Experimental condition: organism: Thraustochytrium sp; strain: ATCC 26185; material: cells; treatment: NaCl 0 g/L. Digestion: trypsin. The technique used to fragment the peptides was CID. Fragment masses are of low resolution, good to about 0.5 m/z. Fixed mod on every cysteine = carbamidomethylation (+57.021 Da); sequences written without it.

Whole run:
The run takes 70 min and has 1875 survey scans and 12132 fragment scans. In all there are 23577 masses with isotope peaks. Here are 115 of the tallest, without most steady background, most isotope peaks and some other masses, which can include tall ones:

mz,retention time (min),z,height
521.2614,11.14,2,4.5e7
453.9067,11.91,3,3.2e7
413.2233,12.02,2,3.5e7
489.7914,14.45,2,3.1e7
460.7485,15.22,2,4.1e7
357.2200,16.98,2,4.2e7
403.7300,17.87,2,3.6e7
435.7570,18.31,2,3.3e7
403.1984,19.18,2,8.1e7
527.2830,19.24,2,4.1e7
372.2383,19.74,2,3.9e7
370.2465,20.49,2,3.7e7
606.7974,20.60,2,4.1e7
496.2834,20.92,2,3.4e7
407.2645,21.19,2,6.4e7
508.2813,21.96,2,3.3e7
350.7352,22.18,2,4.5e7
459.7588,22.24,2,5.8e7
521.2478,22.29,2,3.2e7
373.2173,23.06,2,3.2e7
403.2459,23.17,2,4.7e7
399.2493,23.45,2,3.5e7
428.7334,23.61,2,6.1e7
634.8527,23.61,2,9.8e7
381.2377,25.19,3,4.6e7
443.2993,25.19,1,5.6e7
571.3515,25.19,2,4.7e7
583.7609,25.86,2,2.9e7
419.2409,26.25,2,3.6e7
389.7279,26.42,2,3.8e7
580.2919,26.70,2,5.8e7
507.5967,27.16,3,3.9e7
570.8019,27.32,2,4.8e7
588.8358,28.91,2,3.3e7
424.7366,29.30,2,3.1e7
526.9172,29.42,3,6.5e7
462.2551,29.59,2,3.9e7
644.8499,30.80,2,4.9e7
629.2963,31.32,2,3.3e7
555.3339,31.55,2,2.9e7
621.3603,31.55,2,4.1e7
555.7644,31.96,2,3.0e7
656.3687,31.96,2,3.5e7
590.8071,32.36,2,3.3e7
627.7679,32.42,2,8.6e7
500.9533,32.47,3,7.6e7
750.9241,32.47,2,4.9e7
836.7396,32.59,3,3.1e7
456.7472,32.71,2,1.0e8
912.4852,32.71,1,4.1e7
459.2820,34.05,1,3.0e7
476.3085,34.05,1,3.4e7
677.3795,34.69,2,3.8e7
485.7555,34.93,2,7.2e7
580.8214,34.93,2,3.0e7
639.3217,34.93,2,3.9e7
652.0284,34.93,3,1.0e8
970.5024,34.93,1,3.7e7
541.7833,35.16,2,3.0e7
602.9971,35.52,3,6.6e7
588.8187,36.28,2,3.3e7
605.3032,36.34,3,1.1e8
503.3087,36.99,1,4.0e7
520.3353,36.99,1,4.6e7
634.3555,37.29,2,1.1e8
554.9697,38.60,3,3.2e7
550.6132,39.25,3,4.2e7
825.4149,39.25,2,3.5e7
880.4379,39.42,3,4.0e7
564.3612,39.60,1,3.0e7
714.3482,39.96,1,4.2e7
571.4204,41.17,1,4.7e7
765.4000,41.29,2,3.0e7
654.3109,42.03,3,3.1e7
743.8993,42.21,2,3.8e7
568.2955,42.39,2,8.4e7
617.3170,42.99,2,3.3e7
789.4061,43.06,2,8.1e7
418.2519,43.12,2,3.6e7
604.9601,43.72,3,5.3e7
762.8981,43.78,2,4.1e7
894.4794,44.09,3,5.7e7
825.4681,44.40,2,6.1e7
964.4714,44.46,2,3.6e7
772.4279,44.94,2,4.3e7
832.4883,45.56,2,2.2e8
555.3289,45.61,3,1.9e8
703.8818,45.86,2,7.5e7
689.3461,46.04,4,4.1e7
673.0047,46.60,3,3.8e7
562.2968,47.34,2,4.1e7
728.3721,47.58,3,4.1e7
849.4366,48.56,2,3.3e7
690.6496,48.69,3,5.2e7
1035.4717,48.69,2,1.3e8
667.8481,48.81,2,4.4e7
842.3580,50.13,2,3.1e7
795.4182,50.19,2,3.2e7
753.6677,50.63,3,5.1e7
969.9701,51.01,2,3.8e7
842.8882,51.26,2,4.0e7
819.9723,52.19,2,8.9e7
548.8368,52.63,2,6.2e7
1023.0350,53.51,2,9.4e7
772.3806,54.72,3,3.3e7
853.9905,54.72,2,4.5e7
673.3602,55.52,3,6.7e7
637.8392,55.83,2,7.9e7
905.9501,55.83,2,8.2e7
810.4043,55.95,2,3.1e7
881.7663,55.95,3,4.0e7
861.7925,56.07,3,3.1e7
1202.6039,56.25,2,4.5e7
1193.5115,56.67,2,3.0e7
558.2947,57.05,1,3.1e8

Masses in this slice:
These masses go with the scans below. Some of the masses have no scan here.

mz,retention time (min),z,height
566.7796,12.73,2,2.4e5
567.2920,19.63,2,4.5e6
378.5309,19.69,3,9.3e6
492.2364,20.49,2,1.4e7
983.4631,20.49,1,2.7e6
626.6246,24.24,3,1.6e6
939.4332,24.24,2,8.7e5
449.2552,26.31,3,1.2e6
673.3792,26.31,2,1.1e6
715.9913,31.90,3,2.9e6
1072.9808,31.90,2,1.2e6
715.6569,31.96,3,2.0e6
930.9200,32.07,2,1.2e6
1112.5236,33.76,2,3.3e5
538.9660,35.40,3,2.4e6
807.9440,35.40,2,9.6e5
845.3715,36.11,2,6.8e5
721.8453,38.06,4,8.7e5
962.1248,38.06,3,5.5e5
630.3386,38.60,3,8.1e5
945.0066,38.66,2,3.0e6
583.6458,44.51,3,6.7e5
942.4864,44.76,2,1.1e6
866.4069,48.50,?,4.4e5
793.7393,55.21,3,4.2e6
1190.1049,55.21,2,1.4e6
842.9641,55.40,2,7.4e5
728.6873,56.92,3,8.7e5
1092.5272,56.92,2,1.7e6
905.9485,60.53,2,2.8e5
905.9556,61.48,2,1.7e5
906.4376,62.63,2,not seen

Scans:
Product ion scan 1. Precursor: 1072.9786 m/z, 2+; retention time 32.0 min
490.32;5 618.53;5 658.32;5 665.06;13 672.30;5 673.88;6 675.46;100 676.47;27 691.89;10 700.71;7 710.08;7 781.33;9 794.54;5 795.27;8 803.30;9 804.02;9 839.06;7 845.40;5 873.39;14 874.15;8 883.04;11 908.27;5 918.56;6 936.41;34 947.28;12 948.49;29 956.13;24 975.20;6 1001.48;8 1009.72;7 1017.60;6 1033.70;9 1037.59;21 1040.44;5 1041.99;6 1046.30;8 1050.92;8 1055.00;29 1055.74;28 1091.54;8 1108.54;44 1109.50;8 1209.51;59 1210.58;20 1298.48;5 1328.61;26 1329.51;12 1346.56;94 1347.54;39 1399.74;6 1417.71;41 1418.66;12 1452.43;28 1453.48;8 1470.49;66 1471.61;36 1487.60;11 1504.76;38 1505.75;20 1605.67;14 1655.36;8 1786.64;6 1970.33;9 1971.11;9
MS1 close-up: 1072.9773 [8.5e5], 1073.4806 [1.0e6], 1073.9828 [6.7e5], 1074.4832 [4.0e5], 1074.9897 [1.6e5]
Assignments: 490.32 -> y4, 618.53 -> y6 +GA, 675.46 -> y7 +G, 948.49 -> y10 +TGD, 1108.54 -> y11 +C, 1209.51 -> y12 +T, 1346.56 -> y13 +H, 673.88 -> y13 2+, 1417.71 -> y14 +A, 1504.76 -> y15 +S, 1605.67 -> y16 +T, 803.30 -> y16 2+, 839.06 -> y17 2+ +A, 956.13 -> y19 2+ +FS, 936.41 -> b9, 1298.48 -> b12 +TCT, 1470.49 -> b14 +GD, 1786.64 -> b18, 658.32 -> y7-NH3, 1091.54 -> y11-NH3, 1328.61 -> y13-H2O, 665.06 -> y13-H2O 2+, 1399.74 -> y14-H2O, 1487.60 -> y15-NH3, 794.54 -> y16-H2O 2+, 873.39 -> y18-H2O 2+, 781.33 -> b8-H2O, 918.56 -> b9-H2O, 1452.43 -> b14-H2O, 908.27 -> a9, 1037.59 -> b10 or y20 2+, 676.47 -> y7 isotope, 1109.50 -> y11 isotope, 1210.58 -> y12 isotope, 1329.51 -> y13-H2O isotope, 1347.54 -> y13 isotope, 1418.66 -> y14 isotope, 1453.48 -> b14-H2O isotope, 1471.61 -> b14 isotope, 1505.75 -> y15 isotope
Proposed sequence: AYFSATSAHTCTGDGGAMALR
Confidence: 99%

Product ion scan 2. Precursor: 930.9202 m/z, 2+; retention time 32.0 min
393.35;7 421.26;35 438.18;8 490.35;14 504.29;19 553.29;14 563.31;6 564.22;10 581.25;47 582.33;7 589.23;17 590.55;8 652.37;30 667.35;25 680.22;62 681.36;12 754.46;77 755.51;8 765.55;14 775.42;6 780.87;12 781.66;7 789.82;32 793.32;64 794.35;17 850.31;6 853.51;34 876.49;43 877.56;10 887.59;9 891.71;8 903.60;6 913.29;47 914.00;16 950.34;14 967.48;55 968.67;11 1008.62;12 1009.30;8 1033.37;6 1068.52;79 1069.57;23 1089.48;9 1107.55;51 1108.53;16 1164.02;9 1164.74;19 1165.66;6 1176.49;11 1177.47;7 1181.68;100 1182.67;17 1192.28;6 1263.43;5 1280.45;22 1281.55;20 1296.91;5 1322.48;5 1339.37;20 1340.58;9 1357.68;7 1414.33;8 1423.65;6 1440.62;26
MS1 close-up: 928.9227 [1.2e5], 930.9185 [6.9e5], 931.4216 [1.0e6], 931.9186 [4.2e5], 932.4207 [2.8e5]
Assignments: 504.29 -> y5, 667.35 -> y6 +Y, 754.46 -> y7 +S, 853.51 -> y8 +V, 967.48 -> y9 +N, 1068.52 -> y10 +T, 1181.68 -> y11 +L, 1440.62 -> y13 +CV, 789.82 -> y14 2+ +H, 421.26 -> b4, 581.25 -> b5 +C, 680.22 -> b6 +V, 793.32 -> b7 +L, 1107.55 -> b10 +TNV, 1357.68 -> b12 +SY, 1423.65 -> y13-NH3, 563.31 -> b5-H2O, 564.22 -> b5-NH3, 775.42 -> b7-H2O, 876.49 -> b8-H2O, 1089.48 -> b10-H2O, 1176.49 -> b11-H2O, 553.29 -> a5, 652.37 -> a6, 582.33 -> b5 isotope, 681.36 -> b6 isotope, 755.51 -> y7 isotope, 794.35 -> b7 isotope, 877.56 -> b8-H2O isotope, 968.67 -> y9 isotope, 1069.57 -> y10 isotope, 1108.53 -> b10 isotope, 1182.67 -> y11 isotope
Proposed sequence: (pyro)-QGDHCVLTNVSYGGTNR
Confidence: 99%

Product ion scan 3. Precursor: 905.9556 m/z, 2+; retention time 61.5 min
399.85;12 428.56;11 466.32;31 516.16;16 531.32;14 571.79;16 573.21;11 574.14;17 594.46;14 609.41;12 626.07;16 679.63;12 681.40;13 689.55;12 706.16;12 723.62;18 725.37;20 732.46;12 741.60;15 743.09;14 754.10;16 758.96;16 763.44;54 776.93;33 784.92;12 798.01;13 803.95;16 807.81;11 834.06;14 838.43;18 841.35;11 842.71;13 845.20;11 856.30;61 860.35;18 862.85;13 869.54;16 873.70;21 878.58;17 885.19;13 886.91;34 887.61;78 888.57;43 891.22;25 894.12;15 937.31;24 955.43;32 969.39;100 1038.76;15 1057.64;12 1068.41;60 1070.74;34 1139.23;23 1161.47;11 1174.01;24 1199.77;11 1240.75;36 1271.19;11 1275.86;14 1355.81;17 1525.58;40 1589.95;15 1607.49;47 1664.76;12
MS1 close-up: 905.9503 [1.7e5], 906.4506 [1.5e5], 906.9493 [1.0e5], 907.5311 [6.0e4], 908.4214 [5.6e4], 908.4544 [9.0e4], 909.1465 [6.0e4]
Assignments: 466.32 -> y4, 594.46 -> y5 +Q, 856.30 -> y7 +DF, 969.39 -> y8 +L, 1068.41 -> y9 +V, 1240.75 -> y11 +TA, 1355.81 -> y12 +D, 955.43 -> b10, 1607.49 -> b15, 1664.76 -> b16 +G, 725.37 -> b8-H2O, 937.31 -> b10-H2O
Proposed sequence: LAGDVDTAVLDFQDFGK
Confidence: 99%

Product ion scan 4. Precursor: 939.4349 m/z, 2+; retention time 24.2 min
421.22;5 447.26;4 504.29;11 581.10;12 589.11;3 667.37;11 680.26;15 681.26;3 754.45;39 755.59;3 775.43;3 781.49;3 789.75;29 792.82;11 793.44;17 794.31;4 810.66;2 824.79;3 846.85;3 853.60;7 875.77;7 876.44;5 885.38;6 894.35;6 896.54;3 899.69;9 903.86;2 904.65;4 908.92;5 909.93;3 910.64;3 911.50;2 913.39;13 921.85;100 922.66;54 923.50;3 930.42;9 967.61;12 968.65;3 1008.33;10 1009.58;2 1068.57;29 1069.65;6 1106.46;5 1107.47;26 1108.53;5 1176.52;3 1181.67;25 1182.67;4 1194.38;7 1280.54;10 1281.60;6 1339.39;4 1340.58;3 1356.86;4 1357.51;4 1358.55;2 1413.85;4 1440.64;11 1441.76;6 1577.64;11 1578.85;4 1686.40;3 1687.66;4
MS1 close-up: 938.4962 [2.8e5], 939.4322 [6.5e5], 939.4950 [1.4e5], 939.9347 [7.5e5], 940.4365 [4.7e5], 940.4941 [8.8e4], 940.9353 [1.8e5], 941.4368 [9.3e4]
Compared with scan 2, the neutral mass is about 17.03 Da heavier. Recurring here: scan 2's y6, y7, y8, y9, y10, y11, y13 and y14 2+.
Assignments: 447.26 -> y4, 504.29 -> y5 +G, 667.37 -> y6 +Y, 754.45 -> y7 +S, 853.60 -> y8 +V, 967.61 -> y9 +N, 1068.57 -> y10 +T, 1181.67 -> y11 +L, 1280.54 -> y12 +V, 1440.64 -> y13 +C, 1577.64 -> y14 +H, 789.75 -> y14 2+, 421.22 -> b4-NH3, 581.10 -> b5-NH3, 680.26 -> b6-NH3, 793.44 -> b7-NH3, 894.35 -> b8-NH3, 1008.33 -> b9-NH3, 1106.46 -> b10-H2O, 1107.47 -> b10-NH3, 1357.51 -> b12-NH3, 1413.85 -> b13-H2O, 930.42 -> precursor-H2O 2+, 681.26 -> b6-NH3 isotope, 755.59 -> y7 isotope, 794.31 -> b7-NH3 isotope, 968.65 -> y9 isotope, 1069.65 -> y10 isotope, 1108.53 -> b10-NH3 isotope, 1182.67 -> y11 isotope, 1281.60 -> y12 isotope, 1358.55 -> b12-NH3 isotope, 1441.76 -> y13 isotope
Proposed sequence: QGDHCVLTNVSYGGTNR
Confidence: 99%

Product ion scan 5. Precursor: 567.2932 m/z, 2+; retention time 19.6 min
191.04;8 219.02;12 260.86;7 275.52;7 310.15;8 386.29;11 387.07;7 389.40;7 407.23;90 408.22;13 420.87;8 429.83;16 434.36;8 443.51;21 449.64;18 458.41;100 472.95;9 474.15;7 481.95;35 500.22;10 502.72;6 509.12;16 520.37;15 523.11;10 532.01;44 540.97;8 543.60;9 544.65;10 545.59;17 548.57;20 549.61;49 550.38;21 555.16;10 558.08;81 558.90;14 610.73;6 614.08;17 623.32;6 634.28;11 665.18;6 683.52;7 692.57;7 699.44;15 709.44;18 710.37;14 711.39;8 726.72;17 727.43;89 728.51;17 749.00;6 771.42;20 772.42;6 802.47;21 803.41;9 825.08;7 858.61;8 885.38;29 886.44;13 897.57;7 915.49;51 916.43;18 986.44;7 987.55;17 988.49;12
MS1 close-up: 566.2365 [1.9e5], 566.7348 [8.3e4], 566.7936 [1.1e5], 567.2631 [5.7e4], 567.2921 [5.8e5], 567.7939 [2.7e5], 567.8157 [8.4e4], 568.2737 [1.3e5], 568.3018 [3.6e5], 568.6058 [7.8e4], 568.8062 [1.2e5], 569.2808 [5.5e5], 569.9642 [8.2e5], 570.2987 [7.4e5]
Assignments: 310.15 -> y2 +YK, 407.23 -> y3 +P, 520.37 -> y4 +I, 634.28 -> y5 +N, 771.42 -> y6 +H, 386.29 -> y6 2+, 858.61 -> y7 +S, 429.83 -> y7 2+, 915.49 -> y8 +G, 458.41 -> y8 2+, 532.01 -> y9 2+ +F, 219.02 -> b2 +AF, 500.22 -> b5 +GSH, 727.43 -> b7 +NI, 987.55 -> b9 +PY, 420.87 -> y7-H2O 2+, 897.57 -> y8-H2O, 709.44 -> b7-H2O, 191.04 -> a2, 558.08 -> precursor-H2O 2+, 408.22 -> y3 isotope, 728.51 -> b7 isotope, 772.42 -> y6 isotope, 916.43 -> y8 isotope, 988.49 -> b9 isotope
Proposed sequence: AFGSHNIPYK
Confidence: 99%

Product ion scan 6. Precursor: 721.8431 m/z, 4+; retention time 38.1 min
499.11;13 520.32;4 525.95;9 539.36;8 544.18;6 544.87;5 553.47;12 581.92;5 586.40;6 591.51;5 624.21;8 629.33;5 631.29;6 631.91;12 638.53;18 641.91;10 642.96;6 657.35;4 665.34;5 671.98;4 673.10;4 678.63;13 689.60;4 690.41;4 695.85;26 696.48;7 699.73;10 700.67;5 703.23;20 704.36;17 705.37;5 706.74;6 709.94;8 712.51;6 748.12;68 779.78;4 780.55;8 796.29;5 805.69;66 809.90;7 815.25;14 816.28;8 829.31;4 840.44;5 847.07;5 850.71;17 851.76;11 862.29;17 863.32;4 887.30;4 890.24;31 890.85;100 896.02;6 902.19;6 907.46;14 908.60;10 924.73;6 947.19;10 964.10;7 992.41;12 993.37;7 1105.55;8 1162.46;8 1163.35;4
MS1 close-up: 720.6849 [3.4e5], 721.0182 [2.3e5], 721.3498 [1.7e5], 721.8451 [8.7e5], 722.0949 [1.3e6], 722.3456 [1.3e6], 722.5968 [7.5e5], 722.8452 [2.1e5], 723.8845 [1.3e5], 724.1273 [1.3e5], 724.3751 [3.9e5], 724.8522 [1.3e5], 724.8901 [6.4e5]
Assignments: 665.34 -> y5, 525.95 -> y8 2+ +PCK, 641.91 -> y10 2+ +TM, 748.12 -> y12 2+ +PD, 499.11 -> y12 3+, 805.69 -> y13 2+ +D, 862.29 -> y14 2+ +I, 890.85 -> y15 2+ +G, 947.19 -> y16 2+ +L, 631.91 -> y16 3+, 586.40 -> b5, 829.31 -> b7 +KD, 992.41 -> b8 +Y, 1105.55 -> b9 +L, 553.47 -> b9 2+, 1162.46 -> b10 +G, 638.53 -> b11 2+ +I, 695.85 -> b12 2+ +D, 993.37 -> b8 isotope, 1163.35 -> b10 isotope
Proposed sequence: LSQEQKDYLGIDPDTMPCKPETYR
Confidence: 99%

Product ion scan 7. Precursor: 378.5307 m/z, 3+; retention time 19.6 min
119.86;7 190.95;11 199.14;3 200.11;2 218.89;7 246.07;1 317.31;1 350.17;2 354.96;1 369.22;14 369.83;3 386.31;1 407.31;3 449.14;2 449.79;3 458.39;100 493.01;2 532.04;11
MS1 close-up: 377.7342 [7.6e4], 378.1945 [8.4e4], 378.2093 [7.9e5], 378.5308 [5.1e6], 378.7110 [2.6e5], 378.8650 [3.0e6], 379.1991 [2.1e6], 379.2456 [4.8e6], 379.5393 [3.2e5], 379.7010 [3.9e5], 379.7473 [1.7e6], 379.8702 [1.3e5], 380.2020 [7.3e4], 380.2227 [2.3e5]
The same neutral mass as scan 5, in a different charge state and at about the same time. The peaks in common include that scan's y3, y8 2+ and y9 2+.
Assignments: 407.31 -> y3 +PYK, 458.39 -> y8 2+, 532.04 -> y9 2+ +F, 190.95 -> a2
Proposed sequence: AFGSHNIPYK
Confidence: 80%

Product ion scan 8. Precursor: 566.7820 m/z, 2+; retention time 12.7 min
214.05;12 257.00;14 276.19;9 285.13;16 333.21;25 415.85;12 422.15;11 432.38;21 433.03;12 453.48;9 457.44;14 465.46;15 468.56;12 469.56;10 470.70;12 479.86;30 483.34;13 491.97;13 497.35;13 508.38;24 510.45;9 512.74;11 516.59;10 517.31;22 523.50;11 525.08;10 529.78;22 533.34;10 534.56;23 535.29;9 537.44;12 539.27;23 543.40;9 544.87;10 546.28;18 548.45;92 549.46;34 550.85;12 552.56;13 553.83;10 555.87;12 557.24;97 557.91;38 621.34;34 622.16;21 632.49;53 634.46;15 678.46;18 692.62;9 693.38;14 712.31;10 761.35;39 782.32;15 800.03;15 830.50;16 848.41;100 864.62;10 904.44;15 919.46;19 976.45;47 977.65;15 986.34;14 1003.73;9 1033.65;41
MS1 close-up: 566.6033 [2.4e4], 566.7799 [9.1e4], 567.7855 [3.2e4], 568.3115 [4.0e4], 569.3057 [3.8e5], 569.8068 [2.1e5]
Assignments: 276.19 -> y2 +EK, 333.21 -> y3 +G, 432.38 -> y4 +V, 632.49 -> y6 +AE, 761.35 -> y7 +E, 848.41 -> y8 +S, 919.46 -> y9 +A, 976.45 -> y10 +G, 1033.65 -> y11 +G, 517.31 -> y11 2+, 214.05 -> b3 +VGG, 285.13 -> b4 +A, 782.32 -> b9-H2O, 557.91 -> precursor-H2O 2+
Proposed sequence: VGGASEAEVGEK
Confidence: 99%

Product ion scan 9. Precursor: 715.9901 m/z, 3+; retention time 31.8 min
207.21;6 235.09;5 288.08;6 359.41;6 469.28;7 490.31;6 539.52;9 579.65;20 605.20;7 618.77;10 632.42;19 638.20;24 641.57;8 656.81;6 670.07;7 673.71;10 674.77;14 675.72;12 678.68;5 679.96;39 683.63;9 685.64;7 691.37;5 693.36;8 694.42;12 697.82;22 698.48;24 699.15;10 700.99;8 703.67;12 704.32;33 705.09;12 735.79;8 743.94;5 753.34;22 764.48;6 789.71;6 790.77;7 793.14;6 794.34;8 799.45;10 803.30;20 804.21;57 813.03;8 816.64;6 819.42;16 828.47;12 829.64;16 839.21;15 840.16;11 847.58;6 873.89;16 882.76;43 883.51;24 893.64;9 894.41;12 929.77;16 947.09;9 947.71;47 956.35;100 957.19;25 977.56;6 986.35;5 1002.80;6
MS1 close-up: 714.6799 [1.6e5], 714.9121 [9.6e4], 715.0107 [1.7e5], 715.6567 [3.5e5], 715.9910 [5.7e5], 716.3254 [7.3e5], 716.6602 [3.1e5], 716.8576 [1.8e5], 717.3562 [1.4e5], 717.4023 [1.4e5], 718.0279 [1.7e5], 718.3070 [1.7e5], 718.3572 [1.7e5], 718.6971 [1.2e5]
Assignments: 288.08 -> y2 +LR, 359.41 -> y3 +A, 490.31 -> y4 +M, 847.58 -> y9, 605.20 -> y12 2+ +TCT, 673.71 -> y13 2+ +H, 803.30 -> y16 2+ +TSA, 839.21 -> y17 2+ +A, 882.76 -> y18 2+ +S, 956.35 -> y19 2+ +F, 235.09 -> b2 +AY, 469.28 -> b4 +FS, 799.45 -> b8, 735.79 -> b14 2+, 764.48 -> b15 2+ +G, 828.47 -> b17 2+ +GA, 929.77 -> b19 2+ +MA, 947.09 -> y19-H2O 2+, 819.42 -> b17-H2O 2+, 207.21 -> a2
Proposed sequence: AYFSATSAHTCTGDGGAMALR at M+1
Confidence: 99%

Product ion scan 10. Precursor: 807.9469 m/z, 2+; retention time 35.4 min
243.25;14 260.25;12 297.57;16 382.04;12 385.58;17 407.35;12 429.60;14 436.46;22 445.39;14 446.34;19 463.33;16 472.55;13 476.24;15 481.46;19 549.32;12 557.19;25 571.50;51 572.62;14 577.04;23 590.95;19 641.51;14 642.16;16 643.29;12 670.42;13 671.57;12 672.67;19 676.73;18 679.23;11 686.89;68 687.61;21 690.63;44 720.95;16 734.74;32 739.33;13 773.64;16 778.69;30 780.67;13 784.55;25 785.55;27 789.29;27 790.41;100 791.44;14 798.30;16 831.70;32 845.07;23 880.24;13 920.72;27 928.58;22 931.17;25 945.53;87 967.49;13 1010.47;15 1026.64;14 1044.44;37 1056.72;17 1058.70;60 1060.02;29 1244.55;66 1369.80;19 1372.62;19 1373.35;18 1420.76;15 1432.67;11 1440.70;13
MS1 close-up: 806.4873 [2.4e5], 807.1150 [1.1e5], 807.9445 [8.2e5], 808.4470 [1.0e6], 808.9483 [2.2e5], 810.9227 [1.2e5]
Assignments: 260.25 -> y2 +LK, 571.50 -> y5 +PLT, 831.70 -> y7 +ME, 945.53 -> y8 +N, 1058.70 -> y9 +L, 1244.55 -> y11 +GE, 1372.62 -> y12 +K, 686.89 -> y12 2+, 557.19 -> b5, 670.42 -> b6 +L, 784.55 -> b7 +N, 1044.44 -> b9 +ME, 928.58 -> y8-NH3, 1026.64 -> b9-H2O, 243.25 -> b2 or y2-NH3, 572.62 -> y5 isotope
Proposed sequence: IEKGELNMEPLTLK
Confidence: 99%

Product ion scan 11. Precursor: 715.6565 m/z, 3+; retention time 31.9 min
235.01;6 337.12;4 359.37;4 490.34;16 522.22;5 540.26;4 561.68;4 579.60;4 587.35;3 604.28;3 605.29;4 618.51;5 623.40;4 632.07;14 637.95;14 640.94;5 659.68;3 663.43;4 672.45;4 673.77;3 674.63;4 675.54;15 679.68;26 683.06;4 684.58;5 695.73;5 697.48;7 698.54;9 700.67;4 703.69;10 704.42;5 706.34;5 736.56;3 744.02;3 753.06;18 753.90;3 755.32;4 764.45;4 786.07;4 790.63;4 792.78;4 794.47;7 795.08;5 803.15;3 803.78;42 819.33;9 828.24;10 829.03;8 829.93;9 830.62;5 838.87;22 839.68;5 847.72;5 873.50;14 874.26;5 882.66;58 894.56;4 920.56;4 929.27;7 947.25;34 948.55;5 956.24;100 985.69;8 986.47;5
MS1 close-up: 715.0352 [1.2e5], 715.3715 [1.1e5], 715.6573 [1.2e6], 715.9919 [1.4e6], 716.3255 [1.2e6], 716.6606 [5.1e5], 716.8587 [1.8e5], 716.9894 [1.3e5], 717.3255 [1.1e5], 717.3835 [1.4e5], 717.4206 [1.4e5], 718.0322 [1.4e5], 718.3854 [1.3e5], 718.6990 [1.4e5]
The same neutral mass as scan 1, at another charge and at about the same time. The peaks in common include that scan's y4, y6, y7, y10, y16 2+, y17 2+ and y19 2+.
Assignments: 359.37 -> y3 +ALR, 490.34 -> y4 +M, 618.51 -> y6 +GA, 675.54 -> y7 +G, 790.63 -> y8 +D, 948.55 -> y10 +TG, 753.06 -> y15 2+, 803.78 -> y16 2+ +T, 838.87 -> y17 2+ +A, 882.66 -> y18 2+ +S, 956.24 -> y19 2+ +F, 637.95 -> y19 3+, 540.26 -> b5, 764.45 -> b15 2+, 828.24 -> b17 2+ +GA, 829.93 -> y17-H2O 2+, 873.50 -> y18-H2O 2+, 947.25 -> y19-H2O 2+, 623.40 -> b6-H2O, 819.33 -> b17-H2O 2+
Proposed sequence: AYFSATSAHTCTGDGGAMALR
Confidence: 99%

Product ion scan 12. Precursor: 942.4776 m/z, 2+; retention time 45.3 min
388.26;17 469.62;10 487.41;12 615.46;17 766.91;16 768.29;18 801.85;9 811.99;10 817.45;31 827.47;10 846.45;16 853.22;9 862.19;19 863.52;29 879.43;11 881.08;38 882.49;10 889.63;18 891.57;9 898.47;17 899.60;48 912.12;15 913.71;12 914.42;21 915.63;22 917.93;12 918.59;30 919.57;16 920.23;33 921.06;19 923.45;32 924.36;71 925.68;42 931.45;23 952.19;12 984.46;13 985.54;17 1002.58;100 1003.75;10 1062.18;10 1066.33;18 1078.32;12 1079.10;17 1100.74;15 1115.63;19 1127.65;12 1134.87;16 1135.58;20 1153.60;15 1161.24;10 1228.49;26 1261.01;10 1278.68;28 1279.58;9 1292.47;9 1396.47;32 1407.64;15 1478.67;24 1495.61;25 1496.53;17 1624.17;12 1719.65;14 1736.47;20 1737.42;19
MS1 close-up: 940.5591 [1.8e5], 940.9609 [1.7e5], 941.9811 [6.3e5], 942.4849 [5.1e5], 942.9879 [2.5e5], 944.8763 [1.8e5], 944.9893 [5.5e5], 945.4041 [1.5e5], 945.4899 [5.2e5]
Assignments: 388.26 -> y3 +QIK, 487.41 -> y4 +V, 615.46 -> y5 +Q, 817.45 -> y7 +SD, 931.45 -> y8 +N, 1002.58 -> y9 +A, 1115.63 -> y10 +I, 1278.68 -> y11 +Y, 1407.64 -> y12 +E, 1478.67 -> y13 +A, 768.29 -> b7, 881.08 -> b8 +I, 1066.33 -> b10 +AN, 1153.60 -> b11 +S, 1396.47 -> b13 +DQ, 1495.61 -> b14 +V, 914.42 -> y8-NH3, 984.46 -> y9-H2O, 1135.58 -> b11-H2O, 1719.65 -> b16-NH3, 1003.75 -> y9 isotope, 1279.58 -> y11 isotope, 1496.53 -> b14 isotope
Proposed sequence: FGVTAEYIANSDQVQIK at M+1
Confidence: 99%

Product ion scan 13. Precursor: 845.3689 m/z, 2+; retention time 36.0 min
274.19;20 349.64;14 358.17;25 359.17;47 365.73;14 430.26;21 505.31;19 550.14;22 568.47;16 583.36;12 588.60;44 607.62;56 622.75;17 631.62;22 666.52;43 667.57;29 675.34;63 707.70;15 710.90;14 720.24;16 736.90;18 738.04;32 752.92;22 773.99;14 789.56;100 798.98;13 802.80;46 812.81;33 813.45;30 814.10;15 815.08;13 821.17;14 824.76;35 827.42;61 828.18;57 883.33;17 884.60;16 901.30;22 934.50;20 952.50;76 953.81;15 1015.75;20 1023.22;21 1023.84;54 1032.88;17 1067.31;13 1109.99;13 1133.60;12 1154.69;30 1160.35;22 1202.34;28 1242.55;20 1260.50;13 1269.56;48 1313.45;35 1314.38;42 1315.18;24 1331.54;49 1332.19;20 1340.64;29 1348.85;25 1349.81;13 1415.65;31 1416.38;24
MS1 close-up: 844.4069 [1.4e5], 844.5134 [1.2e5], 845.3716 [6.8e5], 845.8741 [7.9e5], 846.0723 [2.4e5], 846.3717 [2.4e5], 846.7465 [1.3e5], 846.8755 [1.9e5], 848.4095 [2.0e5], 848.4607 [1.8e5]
Assignments: 359.17 -> y3 +PSR, 430.26 -> y4 +A, 588.60 -> y6 +GT, 675.34 -> y7 +S, 789.56 -> y8 +N, 952.50 -> y9 +Y, 1023.84 -> y10 +A, 1154.69 -> y11 +M, 1269.56 -> y12 +D, 1340.64 -> y13 +A, 901.30 -> b7, 1260.50 -> b11, 1331.54 -> b12 +A, 934.50 -> y9-H2O, 720.24 -> b6-H2O, 883.33 -> b7-H2O, 1242.55 -> b11-H2O
Proposed sequence: WYADMAYNSGTAPSR
Confidence: 99%

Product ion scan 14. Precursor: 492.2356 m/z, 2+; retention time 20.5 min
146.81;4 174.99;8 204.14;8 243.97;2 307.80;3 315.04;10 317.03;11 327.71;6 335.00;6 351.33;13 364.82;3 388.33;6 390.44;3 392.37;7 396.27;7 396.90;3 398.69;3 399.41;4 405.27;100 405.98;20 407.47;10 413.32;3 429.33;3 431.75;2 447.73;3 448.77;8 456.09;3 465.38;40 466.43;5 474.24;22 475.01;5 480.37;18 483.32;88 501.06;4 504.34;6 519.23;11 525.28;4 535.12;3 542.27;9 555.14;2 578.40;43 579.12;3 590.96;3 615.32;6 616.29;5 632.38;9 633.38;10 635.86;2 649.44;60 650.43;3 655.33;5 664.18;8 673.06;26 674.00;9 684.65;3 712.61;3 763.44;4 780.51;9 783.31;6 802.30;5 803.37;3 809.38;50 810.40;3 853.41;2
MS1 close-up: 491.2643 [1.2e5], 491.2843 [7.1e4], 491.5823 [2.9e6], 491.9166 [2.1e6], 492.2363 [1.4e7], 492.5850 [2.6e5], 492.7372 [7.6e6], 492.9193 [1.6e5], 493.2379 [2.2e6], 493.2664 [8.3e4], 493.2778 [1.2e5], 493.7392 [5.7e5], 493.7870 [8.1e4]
Assignments: 204.14 -> y2 +GK, 351.33 -> y3 +F, 465.38 -> y4 +N, 578.40 -> y5 +I, 649.44 -> y6 +A, 809.38 -> y7 +C, 405.27 -> y7 2+, 174.99 -> b2 +SS, 519.23 -> b5 +CAI, 633.38 -> b6 +N, 780.51 -> b7 +F, 632.38 -> y6-NH3, 317.03 -> b3-H2O, 388.33 -> b4-H2O, 615.32 -> b6-H2O, 763.44 -> b7-NH3, 483.32 -> precursor-H2O 2+, 466.43 -> y4 isotope, 650.43 -> y6 isotope, 810.40 -> y7 isotope
Proposed sequence: SSCAINFGK
Confidence: 99%

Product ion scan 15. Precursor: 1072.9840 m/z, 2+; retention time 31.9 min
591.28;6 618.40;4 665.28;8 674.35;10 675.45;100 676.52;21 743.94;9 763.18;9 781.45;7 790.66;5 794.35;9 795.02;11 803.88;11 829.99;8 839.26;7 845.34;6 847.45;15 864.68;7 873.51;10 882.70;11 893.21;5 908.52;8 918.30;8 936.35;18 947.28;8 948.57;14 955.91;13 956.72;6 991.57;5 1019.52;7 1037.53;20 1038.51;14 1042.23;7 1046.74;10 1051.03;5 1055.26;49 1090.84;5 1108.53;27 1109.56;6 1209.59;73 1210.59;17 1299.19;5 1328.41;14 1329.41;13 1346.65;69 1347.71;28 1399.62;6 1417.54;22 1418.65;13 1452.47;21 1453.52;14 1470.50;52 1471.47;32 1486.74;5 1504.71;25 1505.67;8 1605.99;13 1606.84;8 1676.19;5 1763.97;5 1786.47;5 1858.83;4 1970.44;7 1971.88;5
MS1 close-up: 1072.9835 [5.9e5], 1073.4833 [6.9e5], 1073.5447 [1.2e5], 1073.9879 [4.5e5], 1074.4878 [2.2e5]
The same neutral mass as scan 11, in a different charge state and at about the same time. The peaks in common include that scan's y6, y7, y10, y18 2+ and y19 2+.
Assignments: 618.40 -> y6, 675.45 -> y7 +G, 847.45 -> y9 +GD, 948.57 -> y10 +T, 1108.53 -> y11 +C, 1209.59 -> y12 +T, 1346.65 -> y13 +H, 1417.54 -> y14 +A, 1504.71 -> y15 +S, 1763.97 -> y18 +SAT, 882.70 -> y18 2+, 955.91 -> y19 2+ +F, 936.35 -> b9, 1037.53 -> b10 +T, 1470.50 -> b14, 1399.62 -> y14-H2O, 1486.74 -> y15-H2O, 743.94 -> y15-H2O 2+, 829.99 -> y17-H2O 2+, 873.51 -> y18-H2O 2+, 781.45 -> b8-H2O, 1019.52 -> b10-H2O, 908.52 -> a9, 676.52 -> y7 isotope, 1038.51 -> b10 isotope, 1109.56 -> y11 isotope, 1210.59 -> y12 isotope, 1347.71 -> y13 isotope, 1418.65 -> y14 isotope, 1471.47 -> b14 isotope, 1505.67 -> y15 isotope
Proposed sequence: AYFSATSAHTCTGDGGAMALR
Confidence: 99%

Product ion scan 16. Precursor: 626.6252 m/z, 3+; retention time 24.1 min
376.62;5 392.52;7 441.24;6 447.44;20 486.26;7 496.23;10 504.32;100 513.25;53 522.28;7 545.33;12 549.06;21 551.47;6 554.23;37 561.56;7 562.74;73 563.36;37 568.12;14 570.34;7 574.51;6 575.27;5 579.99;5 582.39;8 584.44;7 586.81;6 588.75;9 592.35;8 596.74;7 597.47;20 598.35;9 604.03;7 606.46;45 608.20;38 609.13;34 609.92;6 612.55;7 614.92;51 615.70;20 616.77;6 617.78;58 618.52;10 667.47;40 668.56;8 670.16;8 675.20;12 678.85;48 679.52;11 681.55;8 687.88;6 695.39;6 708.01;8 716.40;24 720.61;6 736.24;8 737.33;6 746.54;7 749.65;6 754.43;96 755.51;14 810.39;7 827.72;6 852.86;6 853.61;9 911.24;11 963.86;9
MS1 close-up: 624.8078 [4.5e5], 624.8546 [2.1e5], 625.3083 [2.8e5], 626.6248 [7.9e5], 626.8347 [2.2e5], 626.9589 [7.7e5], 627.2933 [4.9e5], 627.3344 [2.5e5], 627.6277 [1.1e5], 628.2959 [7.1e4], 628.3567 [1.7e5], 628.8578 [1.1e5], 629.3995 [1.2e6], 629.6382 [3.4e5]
The same neutral mass as scan 4, in a different charge state and at about the same time. Shared peaks include that scan's y5, y6, y7 and y8.
Assignments: 504.32 -> y5, 667.47 -> y6 +Y, 754.43 -> y7 +S, 853.61 -> y8 +V, 810.39 -> b7, 513.25 -> b9 2+ +TN, 562.74 -> b10 2+ +V, 606.46 -> b11 2+ +S, 687.88 -> b12 2+ +Y, 716.40 -> b13 2+ +G, 486.26 -> y5-H2O, 597.47 -> b11-H2O 2+, 447.44 -> y4 or b8-H2O 2+, 668.56 -> y6 isotope, 755.51 -> y7 isotope
Proposed sequence: QGDHCVLTNVSYGGTNR
Confidence: 99%

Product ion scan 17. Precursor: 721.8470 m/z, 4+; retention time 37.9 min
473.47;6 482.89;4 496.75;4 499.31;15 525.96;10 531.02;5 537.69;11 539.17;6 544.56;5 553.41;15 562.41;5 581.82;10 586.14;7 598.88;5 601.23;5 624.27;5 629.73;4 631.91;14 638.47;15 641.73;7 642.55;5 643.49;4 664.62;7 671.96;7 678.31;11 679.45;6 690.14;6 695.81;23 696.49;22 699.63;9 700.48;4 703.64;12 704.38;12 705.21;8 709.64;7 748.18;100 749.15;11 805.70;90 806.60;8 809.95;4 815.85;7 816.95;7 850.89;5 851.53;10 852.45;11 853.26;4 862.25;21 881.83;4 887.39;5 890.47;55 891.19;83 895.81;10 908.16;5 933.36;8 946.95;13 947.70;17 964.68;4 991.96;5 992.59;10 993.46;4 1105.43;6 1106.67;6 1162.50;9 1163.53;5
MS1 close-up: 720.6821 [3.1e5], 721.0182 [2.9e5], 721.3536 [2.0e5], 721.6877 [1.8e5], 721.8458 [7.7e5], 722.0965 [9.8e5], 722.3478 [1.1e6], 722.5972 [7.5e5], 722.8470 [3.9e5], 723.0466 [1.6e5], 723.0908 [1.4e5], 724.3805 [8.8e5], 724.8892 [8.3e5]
The same precursor as scan 6 and at about the same time. Recurring here: scan 6's b12 2+, y8 2+, y12 2+, y13 2+, y14 2+, y15 2+, y16 2+ and y16 3+.
Assignments: 525.96 -> y8 2+, 699.63 -> y11 2+ +DTM, 748.18 -> y12 2+ +P, 805.70 -> y13 2+ +D, 862.25 -> y14 2+ +I, 890.47 -> y15 2+ +G, 946.95 -> y16 2+ +L, 631.91 -> y16 3+, 895.81 -> y22 3+, 586.14 -> b5, 992.59 -> b8 +KDY, 1105.43 -> b9 +L, 553.41 -> b9 2+, 1162.50 -> b10 +G, 581.82 -> b10 2+, 638.47 -> b11 2+ +I, 695.81 -> b12 2+ +D, 852.45 -> b15 2+ +PDT, 993.46 -> b8 isotope
Proposed sequence: LSQEQKDYLGIDPDTMPCKPETYR
Confidence: 99%

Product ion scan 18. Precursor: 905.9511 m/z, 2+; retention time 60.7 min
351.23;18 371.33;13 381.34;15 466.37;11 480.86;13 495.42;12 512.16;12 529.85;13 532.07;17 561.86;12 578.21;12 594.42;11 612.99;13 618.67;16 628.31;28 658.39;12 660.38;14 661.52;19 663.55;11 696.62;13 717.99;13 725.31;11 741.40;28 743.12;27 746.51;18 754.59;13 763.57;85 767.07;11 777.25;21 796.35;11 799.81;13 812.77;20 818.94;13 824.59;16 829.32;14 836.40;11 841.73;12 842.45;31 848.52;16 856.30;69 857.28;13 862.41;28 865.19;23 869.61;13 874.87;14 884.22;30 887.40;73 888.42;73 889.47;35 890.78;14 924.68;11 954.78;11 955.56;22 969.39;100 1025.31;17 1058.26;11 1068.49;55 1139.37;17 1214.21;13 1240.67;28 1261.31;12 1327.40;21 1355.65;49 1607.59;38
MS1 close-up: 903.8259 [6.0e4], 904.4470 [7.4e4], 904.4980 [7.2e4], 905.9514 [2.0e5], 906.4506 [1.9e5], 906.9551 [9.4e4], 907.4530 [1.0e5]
The same precursor as scan 3. Shared peaks include that scan's b10, y4, y5, y7, y8, y9, y11 and y12.
Assignments: 351.23 -> y3 +FGK, 466.37 -> y4 +D, 594.42 -> y5 +Q, 741.40 -> y6 +F, 856.30 -> y7 +D, 969.39 -> y8 +L, 1068.49 -> y9 +V, 1240.67 -> y11 +TA, 1355.65 -> y12 +D, 842.45 -> b9, 955.56 -> b10 +L, 725.31 -> b8-H2O, 857.28 -> y7 isotope
Proposed sequence: LAGDVDTAVLDFQDFGK
Confidence: 99%

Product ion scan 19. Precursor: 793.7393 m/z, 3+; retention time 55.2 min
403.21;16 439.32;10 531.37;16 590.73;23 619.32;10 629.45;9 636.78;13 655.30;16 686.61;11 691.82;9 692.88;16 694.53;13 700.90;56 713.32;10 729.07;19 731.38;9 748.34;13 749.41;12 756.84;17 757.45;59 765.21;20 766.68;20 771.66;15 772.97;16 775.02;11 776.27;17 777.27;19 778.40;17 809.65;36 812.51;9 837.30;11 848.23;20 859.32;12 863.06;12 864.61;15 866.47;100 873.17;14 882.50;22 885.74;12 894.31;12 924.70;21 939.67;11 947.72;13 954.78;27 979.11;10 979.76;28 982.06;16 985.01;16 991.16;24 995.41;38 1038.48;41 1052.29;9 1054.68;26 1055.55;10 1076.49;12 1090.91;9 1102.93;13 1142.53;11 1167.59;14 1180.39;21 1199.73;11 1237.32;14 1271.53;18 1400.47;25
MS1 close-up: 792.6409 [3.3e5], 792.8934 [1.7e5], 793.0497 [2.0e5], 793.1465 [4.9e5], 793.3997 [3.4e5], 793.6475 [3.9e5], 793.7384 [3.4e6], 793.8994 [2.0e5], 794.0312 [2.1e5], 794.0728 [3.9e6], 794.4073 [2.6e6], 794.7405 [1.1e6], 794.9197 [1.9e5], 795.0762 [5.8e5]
Assignments: 403.21 -> y3 +VER, 531.37 -> y4 +Q, 694.53 -> y5 +Y, 809.65 -> y6 +D, 866.47 -> y7 +G, 1142.53 -> y9 +YI, 1199.73 -> y10 +G, 692.88 -> y13 2+ +GGA, 863.06 -> y16 2+ +QVL, 655.30 -> b7, 882.50 -> b9 +QV, 995.41 -> b10 +L, 590.73 -> b13 2+ +GGA, 619.32 -> b14 2+ +G, 700.90 -> b15 2+ +Y, 757.45 -> b16 2+ +I, 1038.48 -> b21 2+
Proposed sequence: AVADNAIQVLGGAGYIGDYQVER
Confidence: 99%

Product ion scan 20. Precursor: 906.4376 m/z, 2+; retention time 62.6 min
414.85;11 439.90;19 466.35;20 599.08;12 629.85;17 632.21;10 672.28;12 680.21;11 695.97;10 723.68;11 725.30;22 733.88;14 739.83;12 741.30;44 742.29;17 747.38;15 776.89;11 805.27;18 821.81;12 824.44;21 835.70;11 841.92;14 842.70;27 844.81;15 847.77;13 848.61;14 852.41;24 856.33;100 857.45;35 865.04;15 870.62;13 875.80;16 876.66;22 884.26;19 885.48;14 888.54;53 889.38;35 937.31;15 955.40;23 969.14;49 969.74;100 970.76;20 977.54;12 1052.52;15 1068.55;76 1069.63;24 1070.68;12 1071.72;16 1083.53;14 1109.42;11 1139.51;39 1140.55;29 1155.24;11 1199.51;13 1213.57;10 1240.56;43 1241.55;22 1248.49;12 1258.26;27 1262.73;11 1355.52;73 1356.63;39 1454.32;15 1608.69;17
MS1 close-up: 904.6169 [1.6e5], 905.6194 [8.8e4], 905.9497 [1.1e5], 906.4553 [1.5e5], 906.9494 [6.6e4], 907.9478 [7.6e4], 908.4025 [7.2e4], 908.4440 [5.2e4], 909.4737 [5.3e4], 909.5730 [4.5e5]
Assignments: 466.35 -> y4, 741.30 -> y6 +FQ, 856.33 -> y7 +D, 969.74 -> y8 +L, 1068.55 -> y9 +V, 1139.51 -> y10 +A, 1240.56 -> y11 +T, 1355.52 -> y12 +D, 672.28 -> b7, 955.40 -> b10 +AVL, 1608.69 -> y15-H2O, 725.30 -> b8-H2O, 824.44 -> b9-H2O, 937.31 -> b10-H2O, 1052.52 -> b11-H2O, 1199.51 -> b12-H2O, 742.29 -> y6 isotope, 857.45 -> y7 isotope, 970.76 -> y8 isotope, 1069.63 -> y9 isotope, 1140.55 -> y10 isotope, 1241.55 -> y11 isotope, 1356.63 -> y12 isotope
Proposed sequence: LAGDVDTAVLDFQDFGK at M+1
Confidence: 85%

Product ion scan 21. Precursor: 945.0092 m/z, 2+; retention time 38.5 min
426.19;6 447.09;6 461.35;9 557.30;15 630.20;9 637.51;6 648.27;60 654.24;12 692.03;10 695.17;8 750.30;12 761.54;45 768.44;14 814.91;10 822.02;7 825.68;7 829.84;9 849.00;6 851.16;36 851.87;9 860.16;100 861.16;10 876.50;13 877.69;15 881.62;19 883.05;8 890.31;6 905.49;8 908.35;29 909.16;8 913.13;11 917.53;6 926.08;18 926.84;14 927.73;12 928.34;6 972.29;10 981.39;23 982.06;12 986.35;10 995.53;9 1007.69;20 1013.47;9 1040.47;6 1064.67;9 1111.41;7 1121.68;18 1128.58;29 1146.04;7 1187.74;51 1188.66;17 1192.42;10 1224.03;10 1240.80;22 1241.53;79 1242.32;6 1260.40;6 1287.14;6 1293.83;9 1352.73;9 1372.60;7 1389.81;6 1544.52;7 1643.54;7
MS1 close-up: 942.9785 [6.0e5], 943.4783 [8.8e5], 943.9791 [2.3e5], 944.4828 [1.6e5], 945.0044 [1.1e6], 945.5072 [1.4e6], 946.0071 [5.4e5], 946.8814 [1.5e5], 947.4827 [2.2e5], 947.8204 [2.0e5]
Assignments: 648.27 -> y6, 761.54 -> y7 +L, 908.35 -> y8 +F, 1007.69 -> y9 +V, 1064.67 -> y10 +G, 1121.68 -> y11 +G, 1192.42 -> y12 +A, 1293.83 -> y13 +T, 860.16 -> y17 2+, 768.44 -> b8, 981.39 -> b11 +GGV, 1128.58 -> b12 +F, 1241.53 -> b13 +L, 630.20 -> y6-H2O, 890.31 -> y8-H2O, 851.16 -> y17-H2O 2+, 750.30 -> b8-H2O, 1111.41 -> b12-NH3, 909.16 -> y8 isotope
Proposed sequence: AVPVTQTAGGVFLPESSTK
Confidence: 99%

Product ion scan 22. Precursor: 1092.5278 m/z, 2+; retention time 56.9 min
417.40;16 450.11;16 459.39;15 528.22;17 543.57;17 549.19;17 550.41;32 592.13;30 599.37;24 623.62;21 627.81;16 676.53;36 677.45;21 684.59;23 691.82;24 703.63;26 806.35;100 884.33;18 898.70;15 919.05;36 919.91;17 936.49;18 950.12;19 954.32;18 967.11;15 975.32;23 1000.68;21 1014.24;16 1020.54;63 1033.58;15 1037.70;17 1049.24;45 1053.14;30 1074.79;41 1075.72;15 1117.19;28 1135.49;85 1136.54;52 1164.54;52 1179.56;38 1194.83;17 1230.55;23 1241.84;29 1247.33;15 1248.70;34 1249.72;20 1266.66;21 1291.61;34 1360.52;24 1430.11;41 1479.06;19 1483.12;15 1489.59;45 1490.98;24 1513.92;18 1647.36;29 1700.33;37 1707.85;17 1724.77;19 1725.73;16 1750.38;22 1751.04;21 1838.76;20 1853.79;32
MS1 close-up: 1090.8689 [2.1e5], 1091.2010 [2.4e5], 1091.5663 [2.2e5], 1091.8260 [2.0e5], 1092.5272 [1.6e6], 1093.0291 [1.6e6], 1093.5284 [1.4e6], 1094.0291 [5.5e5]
Assignments: 549.19 -> y5, 806.35 -> y7 +EQ, 1020.54 -> y9 +TL, 1135.49 -> y10 +D, 1248.70 -> y11 +L, 1724.77 -> y15, 1853.79 -> y16 +E, 936.49 -> b8, 1049.24 -> b9 +L, 1164.54 -> b10 +D, 1230.55 -> y11-H2O, 1707.85 -> y15-NH3, 1360.52 -> b12-H2O, 1489.59 -> b13-H2O, 1136.54 -> y10 isotope, 1249.72 -> y11 isotope, 1725.73 -> y15 isotope
Proposed sequence: MQAEFSELLDTLEQDSSIK
Confidence: 99%

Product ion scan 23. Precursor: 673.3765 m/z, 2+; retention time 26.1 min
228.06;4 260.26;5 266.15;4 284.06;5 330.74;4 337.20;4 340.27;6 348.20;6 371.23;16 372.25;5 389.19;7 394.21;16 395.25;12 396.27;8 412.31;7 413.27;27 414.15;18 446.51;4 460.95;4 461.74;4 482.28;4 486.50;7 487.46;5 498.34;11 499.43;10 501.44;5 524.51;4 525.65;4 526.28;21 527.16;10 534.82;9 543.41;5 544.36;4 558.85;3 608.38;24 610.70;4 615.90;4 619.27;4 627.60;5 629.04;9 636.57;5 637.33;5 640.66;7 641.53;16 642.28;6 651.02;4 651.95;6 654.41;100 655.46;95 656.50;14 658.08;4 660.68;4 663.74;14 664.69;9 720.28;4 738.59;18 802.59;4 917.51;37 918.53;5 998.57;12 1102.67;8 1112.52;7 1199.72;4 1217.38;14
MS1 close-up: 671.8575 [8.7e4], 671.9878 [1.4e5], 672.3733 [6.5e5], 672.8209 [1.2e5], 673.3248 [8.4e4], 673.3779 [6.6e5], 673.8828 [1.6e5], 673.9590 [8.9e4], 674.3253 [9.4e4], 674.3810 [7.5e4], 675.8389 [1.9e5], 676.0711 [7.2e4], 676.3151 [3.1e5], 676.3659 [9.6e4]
Assignments: 348.20 -> y3 +NSK, 608.38 -> y5 +FI, 917.51 -> y8 +PLV, 1102.67 -> y10 +GQ, 526.28 -> b5, 998.57 -> b9, 1112.52 -> b10 +N, 802.59 -> y7-H2O, 284.06 -> b3-NH3, 412.31 -> b4-NH3, 498.34 -> a5, 918.53 -> y8 isotope
Proposed sequence: KDGQPLVFINSK
Confidence: 99%

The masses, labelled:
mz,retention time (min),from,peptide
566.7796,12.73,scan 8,VGGASEAEVGEK
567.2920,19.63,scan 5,AFGSHNIPYK
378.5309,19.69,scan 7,AFGSHNIPYK (uncertain)
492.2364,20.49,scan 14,SSCAINFGK
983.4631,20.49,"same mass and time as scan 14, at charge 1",SSCAINFGK
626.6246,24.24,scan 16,QGDHCVLTNVSYGGTNR
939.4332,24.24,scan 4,QGDHCVLTNVSYGGTNR
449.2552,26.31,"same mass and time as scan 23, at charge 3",KDGQPLVFINSK
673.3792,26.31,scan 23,KDGQPLVFINSK
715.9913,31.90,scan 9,AYFSATSAHTCTGDGGAMALR at M+1
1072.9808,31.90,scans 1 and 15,AYFSATSAHTCTGDGGAMALR
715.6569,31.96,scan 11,AYFSATSAHTCTGDGGAMALR
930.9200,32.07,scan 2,(pyro)-QGDHCVLTNVSYGGTNR
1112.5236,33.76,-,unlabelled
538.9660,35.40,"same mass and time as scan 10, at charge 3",IEKGELNMEPLTLK
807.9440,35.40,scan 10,IEKGELNMEPLTLK
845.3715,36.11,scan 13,WYADMAYNSGTAPSR
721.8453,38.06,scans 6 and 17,LSQEQKDYLGIDPDTMPCKPETYR
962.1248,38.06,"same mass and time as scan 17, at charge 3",LSQEQKDYLGIDPDTMPCKPETYR
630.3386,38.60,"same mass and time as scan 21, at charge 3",AVPVTQTAGGVFLPESSTK
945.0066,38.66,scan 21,AVPVTQTAGGVFLPESSTK
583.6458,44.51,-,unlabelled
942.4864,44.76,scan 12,FGVTAEYIANSDQVQIK at M+1
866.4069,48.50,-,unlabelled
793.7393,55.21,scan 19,AVADNAIQVLGGAGYIGDYQVER
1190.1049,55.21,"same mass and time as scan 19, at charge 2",AVADNAIQVLGGAGYIGDYQVER
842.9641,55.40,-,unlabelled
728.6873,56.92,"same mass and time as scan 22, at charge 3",MQAEFSELLDTLEQDSSIK
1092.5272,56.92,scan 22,MQAEFSELLDTLEQDSSIK
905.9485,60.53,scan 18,LAGDVDTAVLDFQDFGK
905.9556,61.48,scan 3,LAGDVDTAVLDFQDFGK
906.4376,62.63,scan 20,LAGDVDTAVLDFQDFGK at M+1